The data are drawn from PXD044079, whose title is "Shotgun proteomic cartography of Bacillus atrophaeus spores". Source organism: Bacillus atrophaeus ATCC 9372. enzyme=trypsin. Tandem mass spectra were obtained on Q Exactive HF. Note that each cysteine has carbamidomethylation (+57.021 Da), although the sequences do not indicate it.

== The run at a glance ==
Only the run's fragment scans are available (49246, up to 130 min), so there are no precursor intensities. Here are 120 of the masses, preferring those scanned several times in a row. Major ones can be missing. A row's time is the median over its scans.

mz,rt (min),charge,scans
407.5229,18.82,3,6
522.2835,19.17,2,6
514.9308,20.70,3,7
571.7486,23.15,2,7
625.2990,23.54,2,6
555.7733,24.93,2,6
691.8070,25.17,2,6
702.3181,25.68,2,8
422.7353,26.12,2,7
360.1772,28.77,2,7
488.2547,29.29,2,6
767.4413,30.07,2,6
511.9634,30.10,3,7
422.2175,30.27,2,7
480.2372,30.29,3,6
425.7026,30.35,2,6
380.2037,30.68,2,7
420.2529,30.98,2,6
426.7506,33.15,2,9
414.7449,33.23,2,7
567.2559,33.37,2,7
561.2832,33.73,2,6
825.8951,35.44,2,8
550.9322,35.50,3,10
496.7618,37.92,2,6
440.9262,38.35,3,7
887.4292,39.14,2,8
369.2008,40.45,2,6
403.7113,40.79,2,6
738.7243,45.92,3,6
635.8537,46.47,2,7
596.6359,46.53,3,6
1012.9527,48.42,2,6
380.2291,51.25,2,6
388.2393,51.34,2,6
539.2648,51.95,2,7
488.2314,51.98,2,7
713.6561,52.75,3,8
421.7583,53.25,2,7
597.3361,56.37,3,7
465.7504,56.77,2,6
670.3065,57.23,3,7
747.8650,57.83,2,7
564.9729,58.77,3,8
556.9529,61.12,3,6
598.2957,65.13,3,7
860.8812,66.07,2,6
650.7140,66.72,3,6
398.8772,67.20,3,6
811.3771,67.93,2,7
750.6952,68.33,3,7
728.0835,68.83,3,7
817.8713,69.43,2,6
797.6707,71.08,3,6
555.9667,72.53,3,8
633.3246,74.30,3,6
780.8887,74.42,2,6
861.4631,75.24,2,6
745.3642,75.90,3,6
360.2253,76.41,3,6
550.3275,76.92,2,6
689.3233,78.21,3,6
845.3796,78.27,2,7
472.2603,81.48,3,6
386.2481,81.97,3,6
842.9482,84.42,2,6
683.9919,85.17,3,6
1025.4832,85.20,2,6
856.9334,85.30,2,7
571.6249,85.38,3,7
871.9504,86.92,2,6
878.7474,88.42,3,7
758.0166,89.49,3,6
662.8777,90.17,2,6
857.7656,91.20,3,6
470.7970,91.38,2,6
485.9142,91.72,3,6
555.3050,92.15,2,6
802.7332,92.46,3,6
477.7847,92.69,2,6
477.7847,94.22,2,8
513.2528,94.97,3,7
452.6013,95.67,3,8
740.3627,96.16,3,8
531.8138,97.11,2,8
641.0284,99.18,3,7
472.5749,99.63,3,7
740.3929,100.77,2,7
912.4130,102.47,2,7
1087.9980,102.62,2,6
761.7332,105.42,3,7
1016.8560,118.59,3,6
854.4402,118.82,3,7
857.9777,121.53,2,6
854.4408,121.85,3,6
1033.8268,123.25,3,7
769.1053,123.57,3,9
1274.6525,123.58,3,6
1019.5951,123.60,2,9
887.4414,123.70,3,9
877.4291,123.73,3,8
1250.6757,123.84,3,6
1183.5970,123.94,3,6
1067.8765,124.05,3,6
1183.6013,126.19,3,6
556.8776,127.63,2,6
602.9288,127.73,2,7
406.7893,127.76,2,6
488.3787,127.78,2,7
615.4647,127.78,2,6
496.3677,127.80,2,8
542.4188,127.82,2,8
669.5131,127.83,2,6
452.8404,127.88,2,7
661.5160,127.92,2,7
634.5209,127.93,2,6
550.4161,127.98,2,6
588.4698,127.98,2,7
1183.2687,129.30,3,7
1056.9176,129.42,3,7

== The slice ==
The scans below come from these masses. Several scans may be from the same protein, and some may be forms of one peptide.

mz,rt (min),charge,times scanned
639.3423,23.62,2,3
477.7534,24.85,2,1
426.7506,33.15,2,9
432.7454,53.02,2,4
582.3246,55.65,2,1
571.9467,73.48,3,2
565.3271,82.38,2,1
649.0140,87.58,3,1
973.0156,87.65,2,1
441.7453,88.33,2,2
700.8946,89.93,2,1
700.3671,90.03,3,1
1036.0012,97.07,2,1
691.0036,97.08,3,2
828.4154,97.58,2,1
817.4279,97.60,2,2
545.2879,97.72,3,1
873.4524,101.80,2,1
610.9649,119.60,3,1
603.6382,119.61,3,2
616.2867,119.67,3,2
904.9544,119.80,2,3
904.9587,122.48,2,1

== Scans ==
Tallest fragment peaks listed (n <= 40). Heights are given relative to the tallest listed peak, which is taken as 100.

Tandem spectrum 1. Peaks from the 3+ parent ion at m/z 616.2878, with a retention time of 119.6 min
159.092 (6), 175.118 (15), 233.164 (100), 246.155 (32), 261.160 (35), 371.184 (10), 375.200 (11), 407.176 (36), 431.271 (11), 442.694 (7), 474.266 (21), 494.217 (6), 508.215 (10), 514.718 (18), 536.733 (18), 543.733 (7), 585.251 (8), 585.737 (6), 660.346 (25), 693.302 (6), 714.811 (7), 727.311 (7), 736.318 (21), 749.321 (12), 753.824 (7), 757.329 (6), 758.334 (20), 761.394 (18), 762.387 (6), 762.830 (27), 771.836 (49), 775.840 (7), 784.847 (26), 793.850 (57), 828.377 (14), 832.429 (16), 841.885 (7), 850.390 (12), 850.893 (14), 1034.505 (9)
Peak labels: 175.118 y1, 246.155 y2, 375.200 y3, 474.266 y4, 660.346 y5, 761.394 y6, 832.429 y7, 1034.505 y9, 714.811 y13^2+, 758.334 y14^2+, 793.850 y15^2+, 850.390 y16^2+, 261.160 b2, 749.321 y14-H2O^2+, 784.847 y15-H2O^2+, 841.885 y16-NH3^2+, 233.164 a2, 159.092 imm. W, 850.893 y16^2+ isotope
Proposed sequence: FLASGIADAMATWVEAR plus a calcium ion in place of two protons (+37.947 Da), site not determined (prob. 0.90)
From: Glycerol dehydrogenase (gldA, A0ABM5LTC0)

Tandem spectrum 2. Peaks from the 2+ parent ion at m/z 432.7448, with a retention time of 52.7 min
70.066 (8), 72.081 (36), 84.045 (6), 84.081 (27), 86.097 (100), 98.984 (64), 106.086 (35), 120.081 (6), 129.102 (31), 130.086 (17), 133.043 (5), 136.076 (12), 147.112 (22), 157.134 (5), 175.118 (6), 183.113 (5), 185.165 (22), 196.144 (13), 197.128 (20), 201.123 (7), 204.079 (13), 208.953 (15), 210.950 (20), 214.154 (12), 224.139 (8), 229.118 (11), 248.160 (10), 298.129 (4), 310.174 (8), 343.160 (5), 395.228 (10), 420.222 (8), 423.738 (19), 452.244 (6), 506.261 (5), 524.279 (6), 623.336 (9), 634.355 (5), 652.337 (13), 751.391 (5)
Peak labels: 147.112 y1, 248.160 y2, 395.228 y3, 623.336 y5, 129.102 y1-H2O, 130.086 y1-NH3, 506.261 y4-H2O, 224.139 b2-H2O, 452.244 b4-H2O, 214.154 a2, 423.738 prec-H2O^2+, 201.123 internal-VE-CO, 229.118 internal-VE, 72.081 imm. V, 84.045 imm. E-H2O, 84.081 imm. K-NH3, 86.097 imm. L/I, 120.081 imm. F
Proposed sequence: QIVEFTK (prob. 0.99)
From: DNA 3'-5' helicase IV (BATR1942_14680, A0ABN3ZG60)

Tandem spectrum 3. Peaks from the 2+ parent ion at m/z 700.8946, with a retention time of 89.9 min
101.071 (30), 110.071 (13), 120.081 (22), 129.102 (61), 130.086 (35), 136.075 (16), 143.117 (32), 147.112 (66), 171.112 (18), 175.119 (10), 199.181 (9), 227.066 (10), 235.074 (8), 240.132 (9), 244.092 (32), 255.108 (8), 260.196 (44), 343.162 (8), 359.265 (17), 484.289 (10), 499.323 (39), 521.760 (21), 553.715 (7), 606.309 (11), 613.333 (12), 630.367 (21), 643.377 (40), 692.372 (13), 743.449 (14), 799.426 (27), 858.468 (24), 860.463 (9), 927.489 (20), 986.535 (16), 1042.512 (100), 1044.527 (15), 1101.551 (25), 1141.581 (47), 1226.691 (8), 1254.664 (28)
Peak labels: 147.112 y1, 260.196 y2, 359.265 y3, 643.377 y11^2+, 484.289 b4, 613.333 b5, 799.426 b7, 927.489 b8, 1042.512 b9, 521.760 b9^2+, 1141.581 b10, 1254.664 b11, 129.102 y1-H2O, 130.086 y1-NH3, 255.108 b2-NH3, 692.372 prec-NH3^2+, 244.092 internal-QD, 343.162 internal-VQD, 101.071 imm. Q
Proposed sequence: DRLVESVQDVLK (prob. 0.90)
From: Beta sliding clamp (BATR1942_18620, A0ABM5M3C4)

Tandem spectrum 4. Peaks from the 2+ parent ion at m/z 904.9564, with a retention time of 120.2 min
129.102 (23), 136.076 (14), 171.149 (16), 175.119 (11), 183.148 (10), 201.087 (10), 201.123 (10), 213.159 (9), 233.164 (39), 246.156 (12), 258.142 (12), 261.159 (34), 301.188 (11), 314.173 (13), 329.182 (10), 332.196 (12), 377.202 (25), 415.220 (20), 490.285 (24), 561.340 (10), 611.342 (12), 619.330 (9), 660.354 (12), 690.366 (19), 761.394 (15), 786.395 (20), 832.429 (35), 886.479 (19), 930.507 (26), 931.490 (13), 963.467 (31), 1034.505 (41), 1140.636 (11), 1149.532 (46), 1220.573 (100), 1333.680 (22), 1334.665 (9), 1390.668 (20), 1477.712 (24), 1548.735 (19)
Relative to scan 1, the neutral mass is about 37.94 Da lighter. Recurring here: scan 1's b2, y1, y2, y5, y6, y7 and y9.
Peak labels: 175.119 y1, 246.156 y2, 660.354 y5, 761.394 y6, 832.429 y7, 963.467 y8, 1034.505 y9, 1149.532 y10, 1220.573 y11, 1390.668 y13, 1477.712 y14, 1548.735 y15, 261.159 b2, 332.196 b3, 233.164 a2, 201.087 internal-EA, 258.142 internal-SGI, 329.182 internal-LASG
Proposed sequence: FLASGIADAMATWVEAR (prob. 0.99)
From: Glycerol dehydrogenase (gldA, A0ABM5LTC0)

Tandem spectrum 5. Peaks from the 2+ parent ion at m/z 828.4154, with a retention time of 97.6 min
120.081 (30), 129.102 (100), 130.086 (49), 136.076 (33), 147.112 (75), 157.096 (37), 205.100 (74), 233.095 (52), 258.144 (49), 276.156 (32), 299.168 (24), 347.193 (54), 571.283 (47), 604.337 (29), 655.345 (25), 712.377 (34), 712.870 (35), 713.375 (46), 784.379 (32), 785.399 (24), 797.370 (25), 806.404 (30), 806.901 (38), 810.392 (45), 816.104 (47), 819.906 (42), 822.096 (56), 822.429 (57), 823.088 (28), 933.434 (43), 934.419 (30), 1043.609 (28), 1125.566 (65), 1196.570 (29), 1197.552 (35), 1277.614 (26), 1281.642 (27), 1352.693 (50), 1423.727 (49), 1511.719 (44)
Peak labels: 147.112 y1, 276.156 y2, 347.193 y3, 810.392 y8, 1125.566 y11, 1352.693 y14, 1423.727 y15, 712.377 y15^2+, 233.095 b2, 1196.570 b13, 129.102 y1-H2O, 130.086 y1-NH3, 258.144 y2-H2O, 205.100 a2, 819.906 prec-NH3^2+, 299.168 internal-AGGI
Proposed sequence: TMAGGITTIAGEAIAEK and a sodium ion in place of a proton (+21.982 Da), position not fixed by the fragments (prob. 0.90)
From: Glycerol dehydrogenase (gldA, A0ABM5LTC0)

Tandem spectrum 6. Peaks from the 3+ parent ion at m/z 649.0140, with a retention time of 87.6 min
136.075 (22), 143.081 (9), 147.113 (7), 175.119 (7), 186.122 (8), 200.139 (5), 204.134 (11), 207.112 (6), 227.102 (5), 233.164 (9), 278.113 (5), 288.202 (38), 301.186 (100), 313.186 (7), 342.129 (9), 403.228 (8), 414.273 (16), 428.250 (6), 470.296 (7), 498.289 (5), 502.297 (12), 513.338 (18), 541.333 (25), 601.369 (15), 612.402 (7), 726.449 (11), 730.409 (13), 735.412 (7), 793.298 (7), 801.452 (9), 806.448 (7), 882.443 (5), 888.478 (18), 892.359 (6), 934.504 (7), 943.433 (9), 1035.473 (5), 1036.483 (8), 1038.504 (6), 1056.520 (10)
Peak labels: 147.113 y1, 204.134 y2, 301.186 y3, 414.273 y4, 513.338 y5, 612.402 y6, 726.449 y7, 200.139 b2, 428.250 b4, 541.333 b5, 1056.520 b10, 186.122 y2-H2O, 1038.504 b10-H2O, 227.102 internal-PE, 278.113 internal-YN, 313.186 internal-NVV, 342.129 internal-PED, 470.296 internal-KLDI, 136.075 imm. Y
Proposed sequence: AKLDIPEDSSYNVVIPGK (prob. 0.99)
From: Beta sliding clamp (BATR1942_18620, A0ABM5M3C4)
Probable co-eluting peptide: AAEELEKDGISAEVVDLR, charge 3, m/z 648.67; its peaks: 143.081 b2, 175.119 y1, 288.202 y2, 403.228 y3, 502.297 y4, 601.369 y5, 730.409 y6, 888.478 y8, 943.433 b9

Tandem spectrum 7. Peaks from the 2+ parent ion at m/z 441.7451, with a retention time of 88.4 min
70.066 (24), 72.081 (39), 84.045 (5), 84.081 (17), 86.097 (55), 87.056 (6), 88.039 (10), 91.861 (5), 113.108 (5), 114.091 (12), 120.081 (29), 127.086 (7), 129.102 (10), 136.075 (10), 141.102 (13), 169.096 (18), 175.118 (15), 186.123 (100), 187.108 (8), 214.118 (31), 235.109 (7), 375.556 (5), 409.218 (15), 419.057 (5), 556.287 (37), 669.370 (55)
Peak labels: 175.118 y1, 409.218 y3, 556.287 y4, 669.370 y5, 214.118 b2, 87.056 a1, 186.123 a2, 235.109 internal-FS, 72.081 imm. V, 86.097 imm. L/I, 120.081 imm. F
Proposed sequence: NVLFFSR (prob. 0.99)
From: Beta sliding clamp (BATR1942_18620, A0ABM5M3C4)

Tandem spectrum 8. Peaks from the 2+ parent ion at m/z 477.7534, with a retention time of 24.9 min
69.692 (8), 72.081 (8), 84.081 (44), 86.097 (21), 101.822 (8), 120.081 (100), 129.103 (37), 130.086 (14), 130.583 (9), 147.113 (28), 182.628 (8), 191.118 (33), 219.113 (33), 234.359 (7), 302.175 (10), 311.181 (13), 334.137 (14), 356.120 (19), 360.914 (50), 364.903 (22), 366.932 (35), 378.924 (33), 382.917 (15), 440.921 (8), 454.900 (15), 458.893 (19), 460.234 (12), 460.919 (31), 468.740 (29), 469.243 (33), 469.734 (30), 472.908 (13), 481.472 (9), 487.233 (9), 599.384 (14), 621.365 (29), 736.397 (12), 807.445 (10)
Peak labels: -
Proposed sequence: unidentified

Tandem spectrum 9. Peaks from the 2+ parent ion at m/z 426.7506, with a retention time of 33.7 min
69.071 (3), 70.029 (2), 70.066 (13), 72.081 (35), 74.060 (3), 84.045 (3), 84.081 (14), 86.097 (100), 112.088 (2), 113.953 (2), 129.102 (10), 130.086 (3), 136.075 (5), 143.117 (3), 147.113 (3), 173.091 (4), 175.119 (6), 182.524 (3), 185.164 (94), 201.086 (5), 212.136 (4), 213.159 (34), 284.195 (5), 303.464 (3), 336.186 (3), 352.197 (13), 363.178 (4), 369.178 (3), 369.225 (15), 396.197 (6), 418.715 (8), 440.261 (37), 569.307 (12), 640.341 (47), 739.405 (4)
Peak labels: 175.119 y1, 369.225 y3, 440.261 y4, 569.307 y5, 640.341 y6, 739.405 y7, 213.159 b2, 284.195 b3, 352.197 y3-NH3, 185.164 a2, 173.091 internal-AE-CO, 201.086 internal-AE, 369.178 internal-AEAP, 70.066 imm. P, 72.081 imm. V, 84.045 imm. E-H2O, 86.097 imm. L/I, 112.088 imm. R-NH3
Proposed sequence: IVAEAPPR (prob. 0.99)
From: Glycerol dehydrogenase (gldA, A0ABM5LTC0)

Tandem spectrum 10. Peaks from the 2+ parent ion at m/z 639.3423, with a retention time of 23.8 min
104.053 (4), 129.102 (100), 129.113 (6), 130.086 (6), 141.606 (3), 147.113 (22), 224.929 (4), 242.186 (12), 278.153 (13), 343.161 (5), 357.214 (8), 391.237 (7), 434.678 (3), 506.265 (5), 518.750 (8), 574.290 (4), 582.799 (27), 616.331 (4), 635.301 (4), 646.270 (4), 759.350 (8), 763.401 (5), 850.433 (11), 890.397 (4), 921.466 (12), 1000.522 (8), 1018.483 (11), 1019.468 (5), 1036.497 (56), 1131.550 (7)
Peak labels: 147.113 y1, 278.153 y2, 391.237 y3, 506.265 y4, 635.301 y5, 763.401 y6, 850.433 y7, 921.466 y8, 1036.497 y9, 518.750 y9^2+, 582.799 y10^2+, 242.186 b2, 357.214 b3, 1000.522 b9, 129.102 y1-H2O, 130.086 y1-NH3, 1018.483 y9-H2O, 1019.468 y9-NH3, 574.290 y10-NH3^2+, 104.053 imm. M
Proposed sequence: LKDASKEDIMK (prob. 0.99)
From: Glycerol dehydrogenase (gldA, A0ABM5LTC0)

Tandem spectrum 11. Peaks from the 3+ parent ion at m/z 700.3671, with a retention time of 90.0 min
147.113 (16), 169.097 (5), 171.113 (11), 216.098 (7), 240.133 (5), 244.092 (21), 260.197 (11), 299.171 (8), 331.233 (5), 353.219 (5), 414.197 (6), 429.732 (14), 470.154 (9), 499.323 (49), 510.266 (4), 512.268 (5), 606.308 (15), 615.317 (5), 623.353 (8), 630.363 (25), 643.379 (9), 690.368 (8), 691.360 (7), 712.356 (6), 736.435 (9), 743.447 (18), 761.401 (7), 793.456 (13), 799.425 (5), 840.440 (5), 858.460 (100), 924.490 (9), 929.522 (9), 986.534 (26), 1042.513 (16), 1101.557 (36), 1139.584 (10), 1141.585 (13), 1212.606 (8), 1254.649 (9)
Peak labels: -
Proposed sequence: unassigned
Some peaks fit a peptide that may have been co-isolated: IAHSTLLGMTNVPATELAEK, charge 3, m/z 699.38; its peaks: 147.113 y1, 510.266 b5, 623.353 b6, 690.368 y6, 736.435 b7, 761.401 y7, 793.456 b8, 858.460 y8, 1139.584 b11

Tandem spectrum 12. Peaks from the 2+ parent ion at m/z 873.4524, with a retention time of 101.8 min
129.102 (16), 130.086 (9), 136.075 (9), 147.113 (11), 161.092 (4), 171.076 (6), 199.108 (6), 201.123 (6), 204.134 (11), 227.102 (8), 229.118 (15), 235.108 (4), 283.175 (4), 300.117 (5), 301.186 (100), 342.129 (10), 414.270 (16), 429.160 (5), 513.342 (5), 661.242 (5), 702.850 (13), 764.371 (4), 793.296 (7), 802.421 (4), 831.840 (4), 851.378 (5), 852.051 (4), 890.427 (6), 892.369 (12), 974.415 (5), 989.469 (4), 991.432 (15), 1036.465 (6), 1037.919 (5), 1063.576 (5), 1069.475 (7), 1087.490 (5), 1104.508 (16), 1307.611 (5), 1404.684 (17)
Relative to scan 6, this peptide measures about 199.13 Da lighter. Recurring here: scan 6's y1, y2, y3, y4 and y5. Shifted by that mass: scan 6's b4 to 229.118 (b2 here).
Peak labels: 147.113 y1, 204.134 y2, 301.186 y3, 414.270 y4, 513.342 y5, 1063.576 y10, 1404.684 y13, 702.850 y13^2+, 229.118 b2, 129.102 y1-H2O, 130.086 y1-NH3, 283.175 y3-H2O, 201.123 a2, 199.108 internal-PE-CO, 227.102 internal-PE, 342.129 internal-PED, 429.160 internal-PEDS, 136.075 imm. Y
Proposed sequence: LDIPEDSSYNVVIPGK (prob. 0.99)
From: Beta sliding clamp (BATR1942_18620, A0ABM5M3C4)

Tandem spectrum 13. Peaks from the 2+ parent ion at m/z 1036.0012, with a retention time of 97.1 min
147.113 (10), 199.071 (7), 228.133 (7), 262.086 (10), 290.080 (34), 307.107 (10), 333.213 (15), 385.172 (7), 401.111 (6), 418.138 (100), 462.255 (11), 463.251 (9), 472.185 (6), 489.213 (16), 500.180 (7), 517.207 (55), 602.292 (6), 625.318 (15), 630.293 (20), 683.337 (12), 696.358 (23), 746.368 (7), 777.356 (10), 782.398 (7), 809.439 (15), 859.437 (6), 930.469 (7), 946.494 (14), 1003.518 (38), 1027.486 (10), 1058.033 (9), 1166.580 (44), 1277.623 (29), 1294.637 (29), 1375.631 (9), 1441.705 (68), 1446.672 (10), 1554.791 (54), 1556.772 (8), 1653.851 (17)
Peak labels: 147.113 y1, 333.213 y3, 462.255 y4, 625.318 y5, 696.358 y6, 809.439 y7, 946.494 y8, 1003.518 y9, 1166.580 y10, 1294.637 y11, 1441.705 y12, 1554.791 y13, 1653.851 y14, 290.080 b2, 418.138 b3, 517.207 b4, 630.293 b5, 777.356 b6, 1375.631 b11, 1446.672 b12, 1277.623 y11-NH3, 401.111 b3-NH3, 500.180 b4-NH3, 262.086 a2, 489.213 a4, 602.292 a5, 1027.486 prec-NH3^2+, 228.133 internal-QV
Proposed sequence: CEQVLFQYGHLAYESVK (prob. 0.99)
From: Glycerol dehydrogenase (gldA, A0ABM5LTC0)

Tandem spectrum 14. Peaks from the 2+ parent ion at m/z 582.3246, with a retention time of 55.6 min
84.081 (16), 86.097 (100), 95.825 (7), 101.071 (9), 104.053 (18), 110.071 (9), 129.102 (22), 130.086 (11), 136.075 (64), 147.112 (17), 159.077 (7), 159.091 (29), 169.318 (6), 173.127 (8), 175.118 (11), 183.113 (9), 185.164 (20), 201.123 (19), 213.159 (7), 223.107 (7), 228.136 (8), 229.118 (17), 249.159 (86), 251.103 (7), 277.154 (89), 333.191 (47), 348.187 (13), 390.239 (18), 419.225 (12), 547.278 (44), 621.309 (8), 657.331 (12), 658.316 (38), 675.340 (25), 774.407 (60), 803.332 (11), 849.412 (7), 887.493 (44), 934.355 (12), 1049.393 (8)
Peak labels: 147.112 y1, 348.187 y4, 419.225 y5, 547.278 y7, 675.340 y8, 774.407 y9, 887.493 y10, 277.154 b2, 390.239 b3, 129.102 y1-H2O, 130.086 y1-NH3, 657.331 y8-H2O, 658.316 y8-NH3, 249.159 a2, 185.164 internal-IV-CO, 213.159 internal-IV, 228.136 internal-VQ, 84.081 imm. K-NH3, 86.097 imm. L/I, 101.071 imm. Q, 136.075 imm. Y
Proposed sequence: YLIVQGAAGSGK (prob. 0.99)
From: DNA 3'-5' helicase IV (BATR1942_14680, A0ABN3ZG60)

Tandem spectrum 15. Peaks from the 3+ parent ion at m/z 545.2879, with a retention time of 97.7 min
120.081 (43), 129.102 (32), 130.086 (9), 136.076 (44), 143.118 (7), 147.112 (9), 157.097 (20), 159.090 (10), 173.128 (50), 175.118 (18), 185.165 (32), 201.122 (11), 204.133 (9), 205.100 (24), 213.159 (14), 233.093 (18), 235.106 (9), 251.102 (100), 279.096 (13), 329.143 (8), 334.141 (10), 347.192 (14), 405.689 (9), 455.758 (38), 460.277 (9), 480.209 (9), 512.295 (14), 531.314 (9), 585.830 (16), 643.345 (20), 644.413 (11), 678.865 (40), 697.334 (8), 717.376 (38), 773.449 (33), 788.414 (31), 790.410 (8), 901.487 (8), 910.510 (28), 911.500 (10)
Against scan 5, this peptide measures about 21.97 Da lighter. Shared peaks include that scan's b2, y1 and y3. Moved by the same mass: that scan's y8 to 788.414.
Peak labels: 147.112 y1, 347.192 y3, 460.277 y4, 531.314 y5, 717.376 y7, 788.414 y8, 233.093 b2, 129.102 y1-H2O, 130.086 y1-NH3, 205.100 a2
Proposed sequence: TMAGGITTIAGEAIAEK (prob. 0.99)
From: Glycerol dehydrogenase (gldA, A0ABM5LTC0)

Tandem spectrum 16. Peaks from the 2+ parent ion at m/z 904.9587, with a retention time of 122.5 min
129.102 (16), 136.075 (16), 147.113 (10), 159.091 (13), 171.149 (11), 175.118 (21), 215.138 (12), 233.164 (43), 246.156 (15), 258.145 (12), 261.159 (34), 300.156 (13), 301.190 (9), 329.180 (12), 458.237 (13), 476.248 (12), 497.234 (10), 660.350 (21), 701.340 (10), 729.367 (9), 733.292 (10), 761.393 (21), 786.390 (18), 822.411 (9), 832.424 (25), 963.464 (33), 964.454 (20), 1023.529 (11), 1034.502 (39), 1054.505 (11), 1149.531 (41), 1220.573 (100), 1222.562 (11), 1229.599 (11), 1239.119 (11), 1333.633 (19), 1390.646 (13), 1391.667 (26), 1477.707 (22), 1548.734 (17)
Same precursor as scan 4, but 2 min later. Shared peaks include that scan's y6, y7, y8, y9, y10, y11, y14 and y15.
Peak labels: 175.118 y1, 246.156 y2, 660.350 y5, 761.393 y6, 832.424 y7, 963.464 y8, 1034.502 y9, 1149.531 y10, 1220.573 y11, 1333.633 y12, 1477.707 y14, 1548.734 y15, 261.159 b2, 476.248 b5, 822.411 y16-H2O^2+, 458.237 b5-H2O, 233.164 a2, 258.145 internal-SGI, 300.156 internal-IAD, 329.180 internal-LASG, 159.091 imm. W
Proposed sequence: FLASGIADAMATWVEAR (prob. 0.90)
From: Glycerol dehydrogenase (gldA, A0ABM5LTC0)

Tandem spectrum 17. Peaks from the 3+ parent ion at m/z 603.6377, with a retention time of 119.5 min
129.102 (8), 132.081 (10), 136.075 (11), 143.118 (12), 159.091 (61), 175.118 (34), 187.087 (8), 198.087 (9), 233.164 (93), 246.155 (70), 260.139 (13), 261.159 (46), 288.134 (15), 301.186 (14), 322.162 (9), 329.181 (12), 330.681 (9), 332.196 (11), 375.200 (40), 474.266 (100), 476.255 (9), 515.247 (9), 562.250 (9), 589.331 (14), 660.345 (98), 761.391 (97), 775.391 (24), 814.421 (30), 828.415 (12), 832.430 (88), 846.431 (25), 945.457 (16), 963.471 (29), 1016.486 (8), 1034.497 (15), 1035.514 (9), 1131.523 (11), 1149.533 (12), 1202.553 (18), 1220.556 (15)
The same neutral mass as scan 4, in a different charge state. Recurring here: scan 4's y2, y5, y6, y7, y8, y9, y10 and y11.
Peak labels: 175.118 y1, 246.155 y2, 375.200 y3, 474.266 y4, 660.345 y5, 761.391 y6, 832.430 y7, 963.471 y8, 1034.497 y9, 1149.533 y10, 1220.556 y11, 261.159 b2, 332.196 b3, 476.255 b5, 589.331 b6, 775.391 b8, 846.431 b9, 322.162 y5-NH3^2+, 814.421 y7-H2O, 945.457 y8-H2O, 1016.486 y9-H2O, 1131.523 y10-H2O, 1202.553 y11-H2O, 828.415 b9-H2O, 233.164 a2, 260.139 internal-TW-CO, 288.134 internal-TW, 329.181 internal-LASG, 159.091 imm. W
Proposed sequence: FLASGIADAMATWVEAR (prob. 0.99)
From: Glycerol dehydrogenase (gldA, A0ABM5LTC0)

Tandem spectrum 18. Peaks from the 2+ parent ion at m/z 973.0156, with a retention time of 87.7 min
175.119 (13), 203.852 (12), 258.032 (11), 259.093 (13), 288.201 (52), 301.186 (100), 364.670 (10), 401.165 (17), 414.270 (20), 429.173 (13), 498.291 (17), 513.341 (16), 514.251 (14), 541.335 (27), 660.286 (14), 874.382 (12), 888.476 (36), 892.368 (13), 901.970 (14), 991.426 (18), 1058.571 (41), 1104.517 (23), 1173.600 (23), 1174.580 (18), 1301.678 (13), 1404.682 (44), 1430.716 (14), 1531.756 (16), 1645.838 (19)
Same neutral mass as scan 6, in a different charge state and at about the same time. Recurring here: that scan's b5, y3, y4 and y5.
Peak labels: 301.186 y3, 414.270 y4, 513.341 y5, 1404.682 y13, 541.335 b5, 1531.756 b14
Proposed sequence: AKLDIPEDSSYNVVIPGK (prob. 0.60); something else (prob. 0.40)
From: Beta sliding clamp (BATR1942_18620, A0ABM5M3C4), if the peptide is right
Probable co-eluting peptide: AAEELEKDGISAEVVDLR, charge 2, m/z 972.50; its peaks: 175.119 y1, 288.201 y2, 401.165 b4, 514.251 b5, 888.476 y8, 1173.600 y11

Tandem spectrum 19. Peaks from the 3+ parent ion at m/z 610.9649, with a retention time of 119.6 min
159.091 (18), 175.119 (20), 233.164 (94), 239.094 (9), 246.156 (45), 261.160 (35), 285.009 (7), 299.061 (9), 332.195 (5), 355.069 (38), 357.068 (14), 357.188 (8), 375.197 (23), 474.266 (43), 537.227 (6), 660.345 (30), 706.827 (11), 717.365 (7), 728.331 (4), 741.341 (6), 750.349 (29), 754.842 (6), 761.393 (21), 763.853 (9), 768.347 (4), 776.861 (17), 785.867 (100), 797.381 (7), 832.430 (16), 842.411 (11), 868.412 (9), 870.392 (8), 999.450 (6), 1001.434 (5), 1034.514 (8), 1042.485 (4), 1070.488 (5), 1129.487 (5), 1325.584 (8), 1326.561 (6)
Against scan 16, the neutral mass is about 21.97 Da heavier. The peaks in common include scan 16's b2, y1, y2, y5, y6, y7 and y9.
Peak labels: 175.119 y1, 246.156 y2, 375.197 y3, 474.266 y4, 660.345 y5, 761.393 y6, 832.430 y7, 1034.514 y9, 706.827 y13^2+, 750.349 y14^2+, 785.867 y15^2+, 842.411 y16^2+, 261.160 b2, 332.195 b3, 797.381 b8, 868.412 b9, 999.450 b10, 1070.488 b11, 357.188 y3-H2O, 741.341 y14-H2O^2+, 776.861 y15-H2O^2+, 233.164 a2, 159.091 imm. W
Proposed sequence: FLASGIADAMATWVEAR + a sodium ion in place of a proton (+21.982 Da) (site open) (prob. 0.90)
From: Glycerol dehydrogenase (gldA, A0ABM5LTC0)

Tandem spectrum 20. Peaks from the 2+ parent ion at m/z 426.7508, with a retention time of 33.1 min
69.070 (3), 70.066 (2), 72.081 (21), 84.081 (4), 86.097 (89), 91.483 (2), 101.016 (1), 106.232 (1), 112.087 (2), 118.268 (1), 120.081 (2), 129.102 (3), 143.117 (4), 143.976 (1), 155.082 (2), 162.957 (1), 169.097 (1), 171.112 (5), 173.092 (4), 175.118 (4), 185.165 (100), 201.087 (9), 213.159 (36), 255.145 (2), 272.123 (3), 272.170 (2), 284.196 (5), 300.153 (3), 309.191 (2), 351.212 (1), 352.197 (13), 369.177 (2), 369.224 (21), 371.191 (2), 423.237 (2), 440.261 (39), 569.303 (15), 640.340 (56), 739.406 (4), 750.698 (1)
Same precursor as scan 9. Recurring here: that scan's b2, b3, y1, y3, y4, y5, y6 and y7.
Peak labels: 175.118 y1, 272.170 y2, 369.224 y3, 440.261 y4, 569.303 y5, 640.340 y6, 739.406 y7, 213.159 b2, 284.196 b3, 255.145 y2-NH3, 351.212 y3-H2O, 352.197 y3-NH3, 423.237 y4-NH3, 185.165 a2, 143.117 internal-VA-CO, 169.097 internal-AP, 171.112 internal-VA, 173.092 internal-AE-CO, 201.087 internal-AE, 272.123 internal-AEA, 300.153 internal-VAE, 369.177 internal-AEAP, 371.191 internal-VAEA, 70.066 imm. P, 72.081 imm. V, 86.097 imm. L/I, 112.087 imm. R-NH3
Proposed sequence: IVAEAPPR (prob. 0.99)
From: Glycerol dehydrogenase (gldA, A0ABM5LTC0)

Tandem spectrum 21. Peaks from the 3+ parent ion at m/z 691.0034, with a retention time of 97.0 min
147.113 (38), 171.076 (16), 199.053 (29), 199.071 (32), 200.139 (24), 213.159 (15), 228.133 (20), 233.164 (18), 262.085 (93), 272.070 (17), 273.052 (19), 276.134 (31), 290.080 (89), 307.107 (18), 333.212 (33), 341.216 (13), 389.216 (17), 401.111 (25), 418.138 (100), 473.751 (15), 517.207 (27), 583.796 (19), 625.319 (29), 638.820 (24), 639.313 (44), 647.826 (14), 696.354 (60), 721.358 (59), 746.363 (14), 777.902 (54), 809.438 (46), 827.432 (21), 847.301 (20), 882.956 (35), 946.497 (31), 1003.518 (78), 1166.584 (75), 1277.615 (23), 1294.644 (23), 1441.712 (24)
Same neutral mass as scan 13, at another charge and at about the same time. The peaks in common include that scan's y5, y6, y7, y8, y9, y10, y11 and y12.
Peak labels: 147.113 y1, 333.212 y3, 625.319 y5, 696.354 y6, 809.438 y7, 946.497 y8, 473.751 y8^2+, 1003.518 y9, 1166.584 y10, 583.796 y10^2+, 1294.644 y11, 647.826 y11^2+, 1441.712 y12, 721.358 y12^2+, 777.902 y13^2+, 827.432 y14^2+, 290.080 b2, 418.138 b3, 517.207 b4, 1277.615 y11-NH3, 638.820 y11-H2O^2+, 639.313 y11-NH3^2+, 882.956 y15-NH3^2+, 272.070 b2-H2O, 401.111 b3-NH3, 262.085 a2, 200.139 internal-QV-CO, 213.159 internal-VL, 228.133 internal-QV, 276.134 internal-FQ, 341.216 internal-QVL, 389.216 internal-LFQ
Proposed sequence: CEQVLFQYGHLAYESVK (prob. 0.99)
From: Glycerol dehydrogenase (gldA, A0ABM5LTC0)

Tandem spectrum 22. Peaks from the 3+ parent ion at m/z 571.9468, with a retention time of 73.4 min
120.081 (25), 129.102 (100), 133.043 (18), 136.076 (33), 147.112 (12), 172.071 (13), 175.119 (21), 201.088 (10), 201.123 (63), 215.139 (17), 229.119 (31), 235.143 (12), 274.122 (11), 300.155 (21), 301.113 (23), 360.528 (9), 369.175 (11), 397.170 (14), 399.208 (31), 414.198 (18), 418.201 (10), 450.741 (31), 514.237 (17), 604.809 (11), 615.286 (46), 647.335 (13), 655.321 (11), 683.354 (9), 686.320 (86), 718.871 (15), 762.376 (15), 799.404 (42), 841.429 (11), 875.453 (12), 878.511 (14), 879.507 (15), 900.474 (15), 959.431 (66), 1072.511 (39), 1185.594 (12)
Peak labels: 175.119 y1, 399.208 y3, 514.237 y4, 615.286 y5, 686.320 y6, 799.404 y7, 959.431 y8, 1072.511 y9, 1185.594 y10, 229.119 b2, 201.123 a2, 172.071 internal-NG, 274.122 internal-LC, 300.155 internal-GEL, 301.113 internal-ENG, 414.198 internal-NGEL, 133.043 imm. C(cam)
Proposed sequence: VENGELLCIATDSHR (prob. 0.99)
From: Beta sliding clamp (BATR1942_18620, A0ABM5M3C4)

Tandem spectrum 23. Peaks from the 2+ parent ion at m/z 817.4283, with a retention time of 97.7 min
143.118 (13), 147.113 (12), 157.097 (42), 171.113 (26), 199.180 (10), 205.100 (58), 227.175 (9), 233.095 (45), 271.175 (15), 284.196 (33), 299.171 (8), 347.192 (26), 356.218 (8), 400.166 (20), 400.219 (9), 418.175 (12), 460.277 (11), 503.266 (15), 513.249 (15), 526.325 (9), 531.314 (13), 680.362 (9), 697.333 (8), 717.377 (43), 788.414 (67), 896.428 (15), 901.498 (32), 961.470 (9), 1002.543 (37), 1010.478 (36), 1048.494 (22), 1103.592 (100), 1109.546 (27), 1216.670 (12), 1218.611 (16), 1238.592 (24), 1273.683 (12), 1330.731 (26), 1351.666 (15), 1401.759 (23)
Same neutral mass as scan 15, at another charge and at about the same time. Shared peaks include scan 15's b2, y1, y3, y4, y5, y7 and y8.
Peak labels: 147.113 y1, 347.192 y3, 460.277 y4, 531.314 y5, 717.377 y7, 788.414 y8, 901.498 y9, 1002.543 y10, 1103.592 y11, 1216.670 y12, 1330.731 y14, 1401.759 y15, 233.095 b2, 418.175 b5, 400.166 b5-H2O, 513.249 b6-H2O, 205.100 a2, 143.118 internal-GI-CO, 171.113 internal-GI, 299.171 internal-AGGI
Proposed sequence: TMAGGITTIAGEAIAEK (prob. 0.99)
From: Glycerol dehydrogenase (gldA, A0ABM5LTC0)

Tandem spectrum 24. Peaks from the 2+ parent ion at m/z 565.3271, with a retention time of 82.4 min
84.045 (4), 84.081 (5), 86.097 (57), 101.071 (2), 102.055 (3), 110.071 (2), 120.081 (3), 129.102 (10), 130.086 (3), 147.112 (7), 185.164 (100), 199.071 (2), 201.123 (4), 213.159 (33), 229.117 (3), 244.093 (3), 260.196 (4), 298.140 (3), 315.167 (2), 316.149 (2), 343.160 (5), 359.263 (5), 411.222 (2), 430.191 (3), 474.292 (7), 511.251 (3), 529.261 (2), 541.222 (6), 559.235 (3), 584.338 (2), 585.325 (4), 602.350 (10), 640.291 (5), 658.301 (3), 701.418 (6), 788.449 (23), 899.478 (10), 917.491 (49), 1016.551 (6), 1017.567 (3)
Against scan 3, the neutral mass is about 271.13 Da lighter. Shared peaks include that scan's y1, y2 and y3. Shifted by that mass: scan 3's b4 to 213.159 (b2 here).
Peak labels: 147.112 y1, 260.196 y2, 359.263 y3, 474.292 y4, 602.350 y5, 701.418 y6, 788.449 y7, 917.491 y8, 1016.551 y9, 213.159 b2, 129.102 y1-H2O, 130.086 y1-NH3, 584.338 y5-H2O, 585.325 y5-NH3, 899.478 y8-H2O, 411.222 b4-H2O, 185.164 a2, 201.123 internal-VE-CO, 229.117 internal-VE, 244.093 internal-QD, 298.140 internal-VES-H2O, 315.167 internal-SVQ, 316.149 internal-VES, 343.160 internal-VQD, 430.191 internal-SVQD, 84.045 imm. E-H2O, 84.081 imm. K-NH3, 86.097 imm. L/I, 101.071 imm. Q, 102.055 imm. E
Proposed sequence: LVESVQDVLK (prob. 0.99)
From: Beta sliding clamp (BATR1942_18620, A0ABM5M3C4)

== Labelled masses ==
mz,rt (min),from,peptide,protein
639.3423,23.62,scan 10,LKDASKEDIMK,gldA
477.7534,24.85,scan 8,not assigned,-
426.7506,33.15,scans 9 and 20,IVAEAPPR,gldA
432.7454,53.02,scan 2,QIVEFTK,DNA 3'-5' helicase IV (A0ABN3ZG60)
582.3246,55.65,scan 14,YLIVQGAAGSGK,DNA 3'-5' helicase IV (A0ABN3ZG60)
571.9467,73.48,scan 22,VENGELLCIATDSHR,Beta sliding clamp (A0ABM5M3C4)
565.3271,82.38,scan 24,LVESVQDVLK,Beta sliding clamp (A0ABM5M3C4)
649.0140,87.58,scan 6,AKLDIPEDSSYNVVIPGK,Beta sliding clamp (A0ABM5M3C4)
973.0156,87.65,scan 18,AKLDIPEDSSYNVVIPGK (uncertain),"Beta sliding clamp (A0ABM5M3C4), if the peptide is right"
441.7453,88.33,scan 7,NVLFFSR,Beta sliding clamp (A0ABM5M3C4)
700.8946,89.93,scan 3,DRLVESVQDVLK,Beta sliding clamp (A0ABM5M3C4)
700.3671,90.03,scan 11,not assigned,-
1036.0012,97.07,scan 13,CEQVLFQYGHLAYESVK,gldA
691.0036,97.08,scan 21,CEQVLFQYGHLAYESVK,gldA
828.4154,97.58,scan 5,"TMAGGITTIAGEAIAEK and a sodium ion in place of a proton (+21.982 Da), position not fixed by the fragments",gldA
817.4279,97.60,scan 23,TMAGGITTIAGEAIAEK,gldA
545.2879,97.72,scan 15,TMAGGITTIAGEAIAEK,gldA
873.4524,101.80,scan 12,LDIPEDSSYNVVIPGK,Beta sliding clamp (A0ABM5M3C4)
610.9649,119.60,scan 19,FLASGIADAMATWVEAR + a sodium ion in place of a proton (+21.982 Da) (site open),gldA
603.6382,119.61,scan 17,FLASGIADAMATWVEAR,gldA
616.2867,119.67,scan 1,"FLASGIADAMATWVEAR plus a calcium ion in place of two protons (+37.947 Da), site not determined",gldA
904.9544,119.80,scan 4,FLASGIADAMATWVEAR,gldA
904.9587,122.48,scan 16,FLASGIADAMATWVEAR,gldA

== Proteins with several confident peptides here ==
- Scans 1, 4, 5, 9, 10, 13, 15, 16, 17, 19, 20, 21 and 23: 5 peptides of Glycerol dehydrogenase (gldA, A0ABM5LTC0). These scans cover residues 191-215, 224-257 and 350-360 of its 403 residues.
- Scans 2 and 14: 2 peptides of DNA 3'-5' helicase IV (BATR1942_14680, A0ABN3ZG60). These scans cover residues 228-239 and 612-618 of its 773 residues.
- Scans 3, 6, 7, 12, 22 and 24: 6 peptides of Beta sliding clamp (BATR1942_18620, A0ABM5M3C4). These scans cover residues 8-19, 169-183, 189-206 and 237-243 of its 378 residues. Scan 18 may belong here too.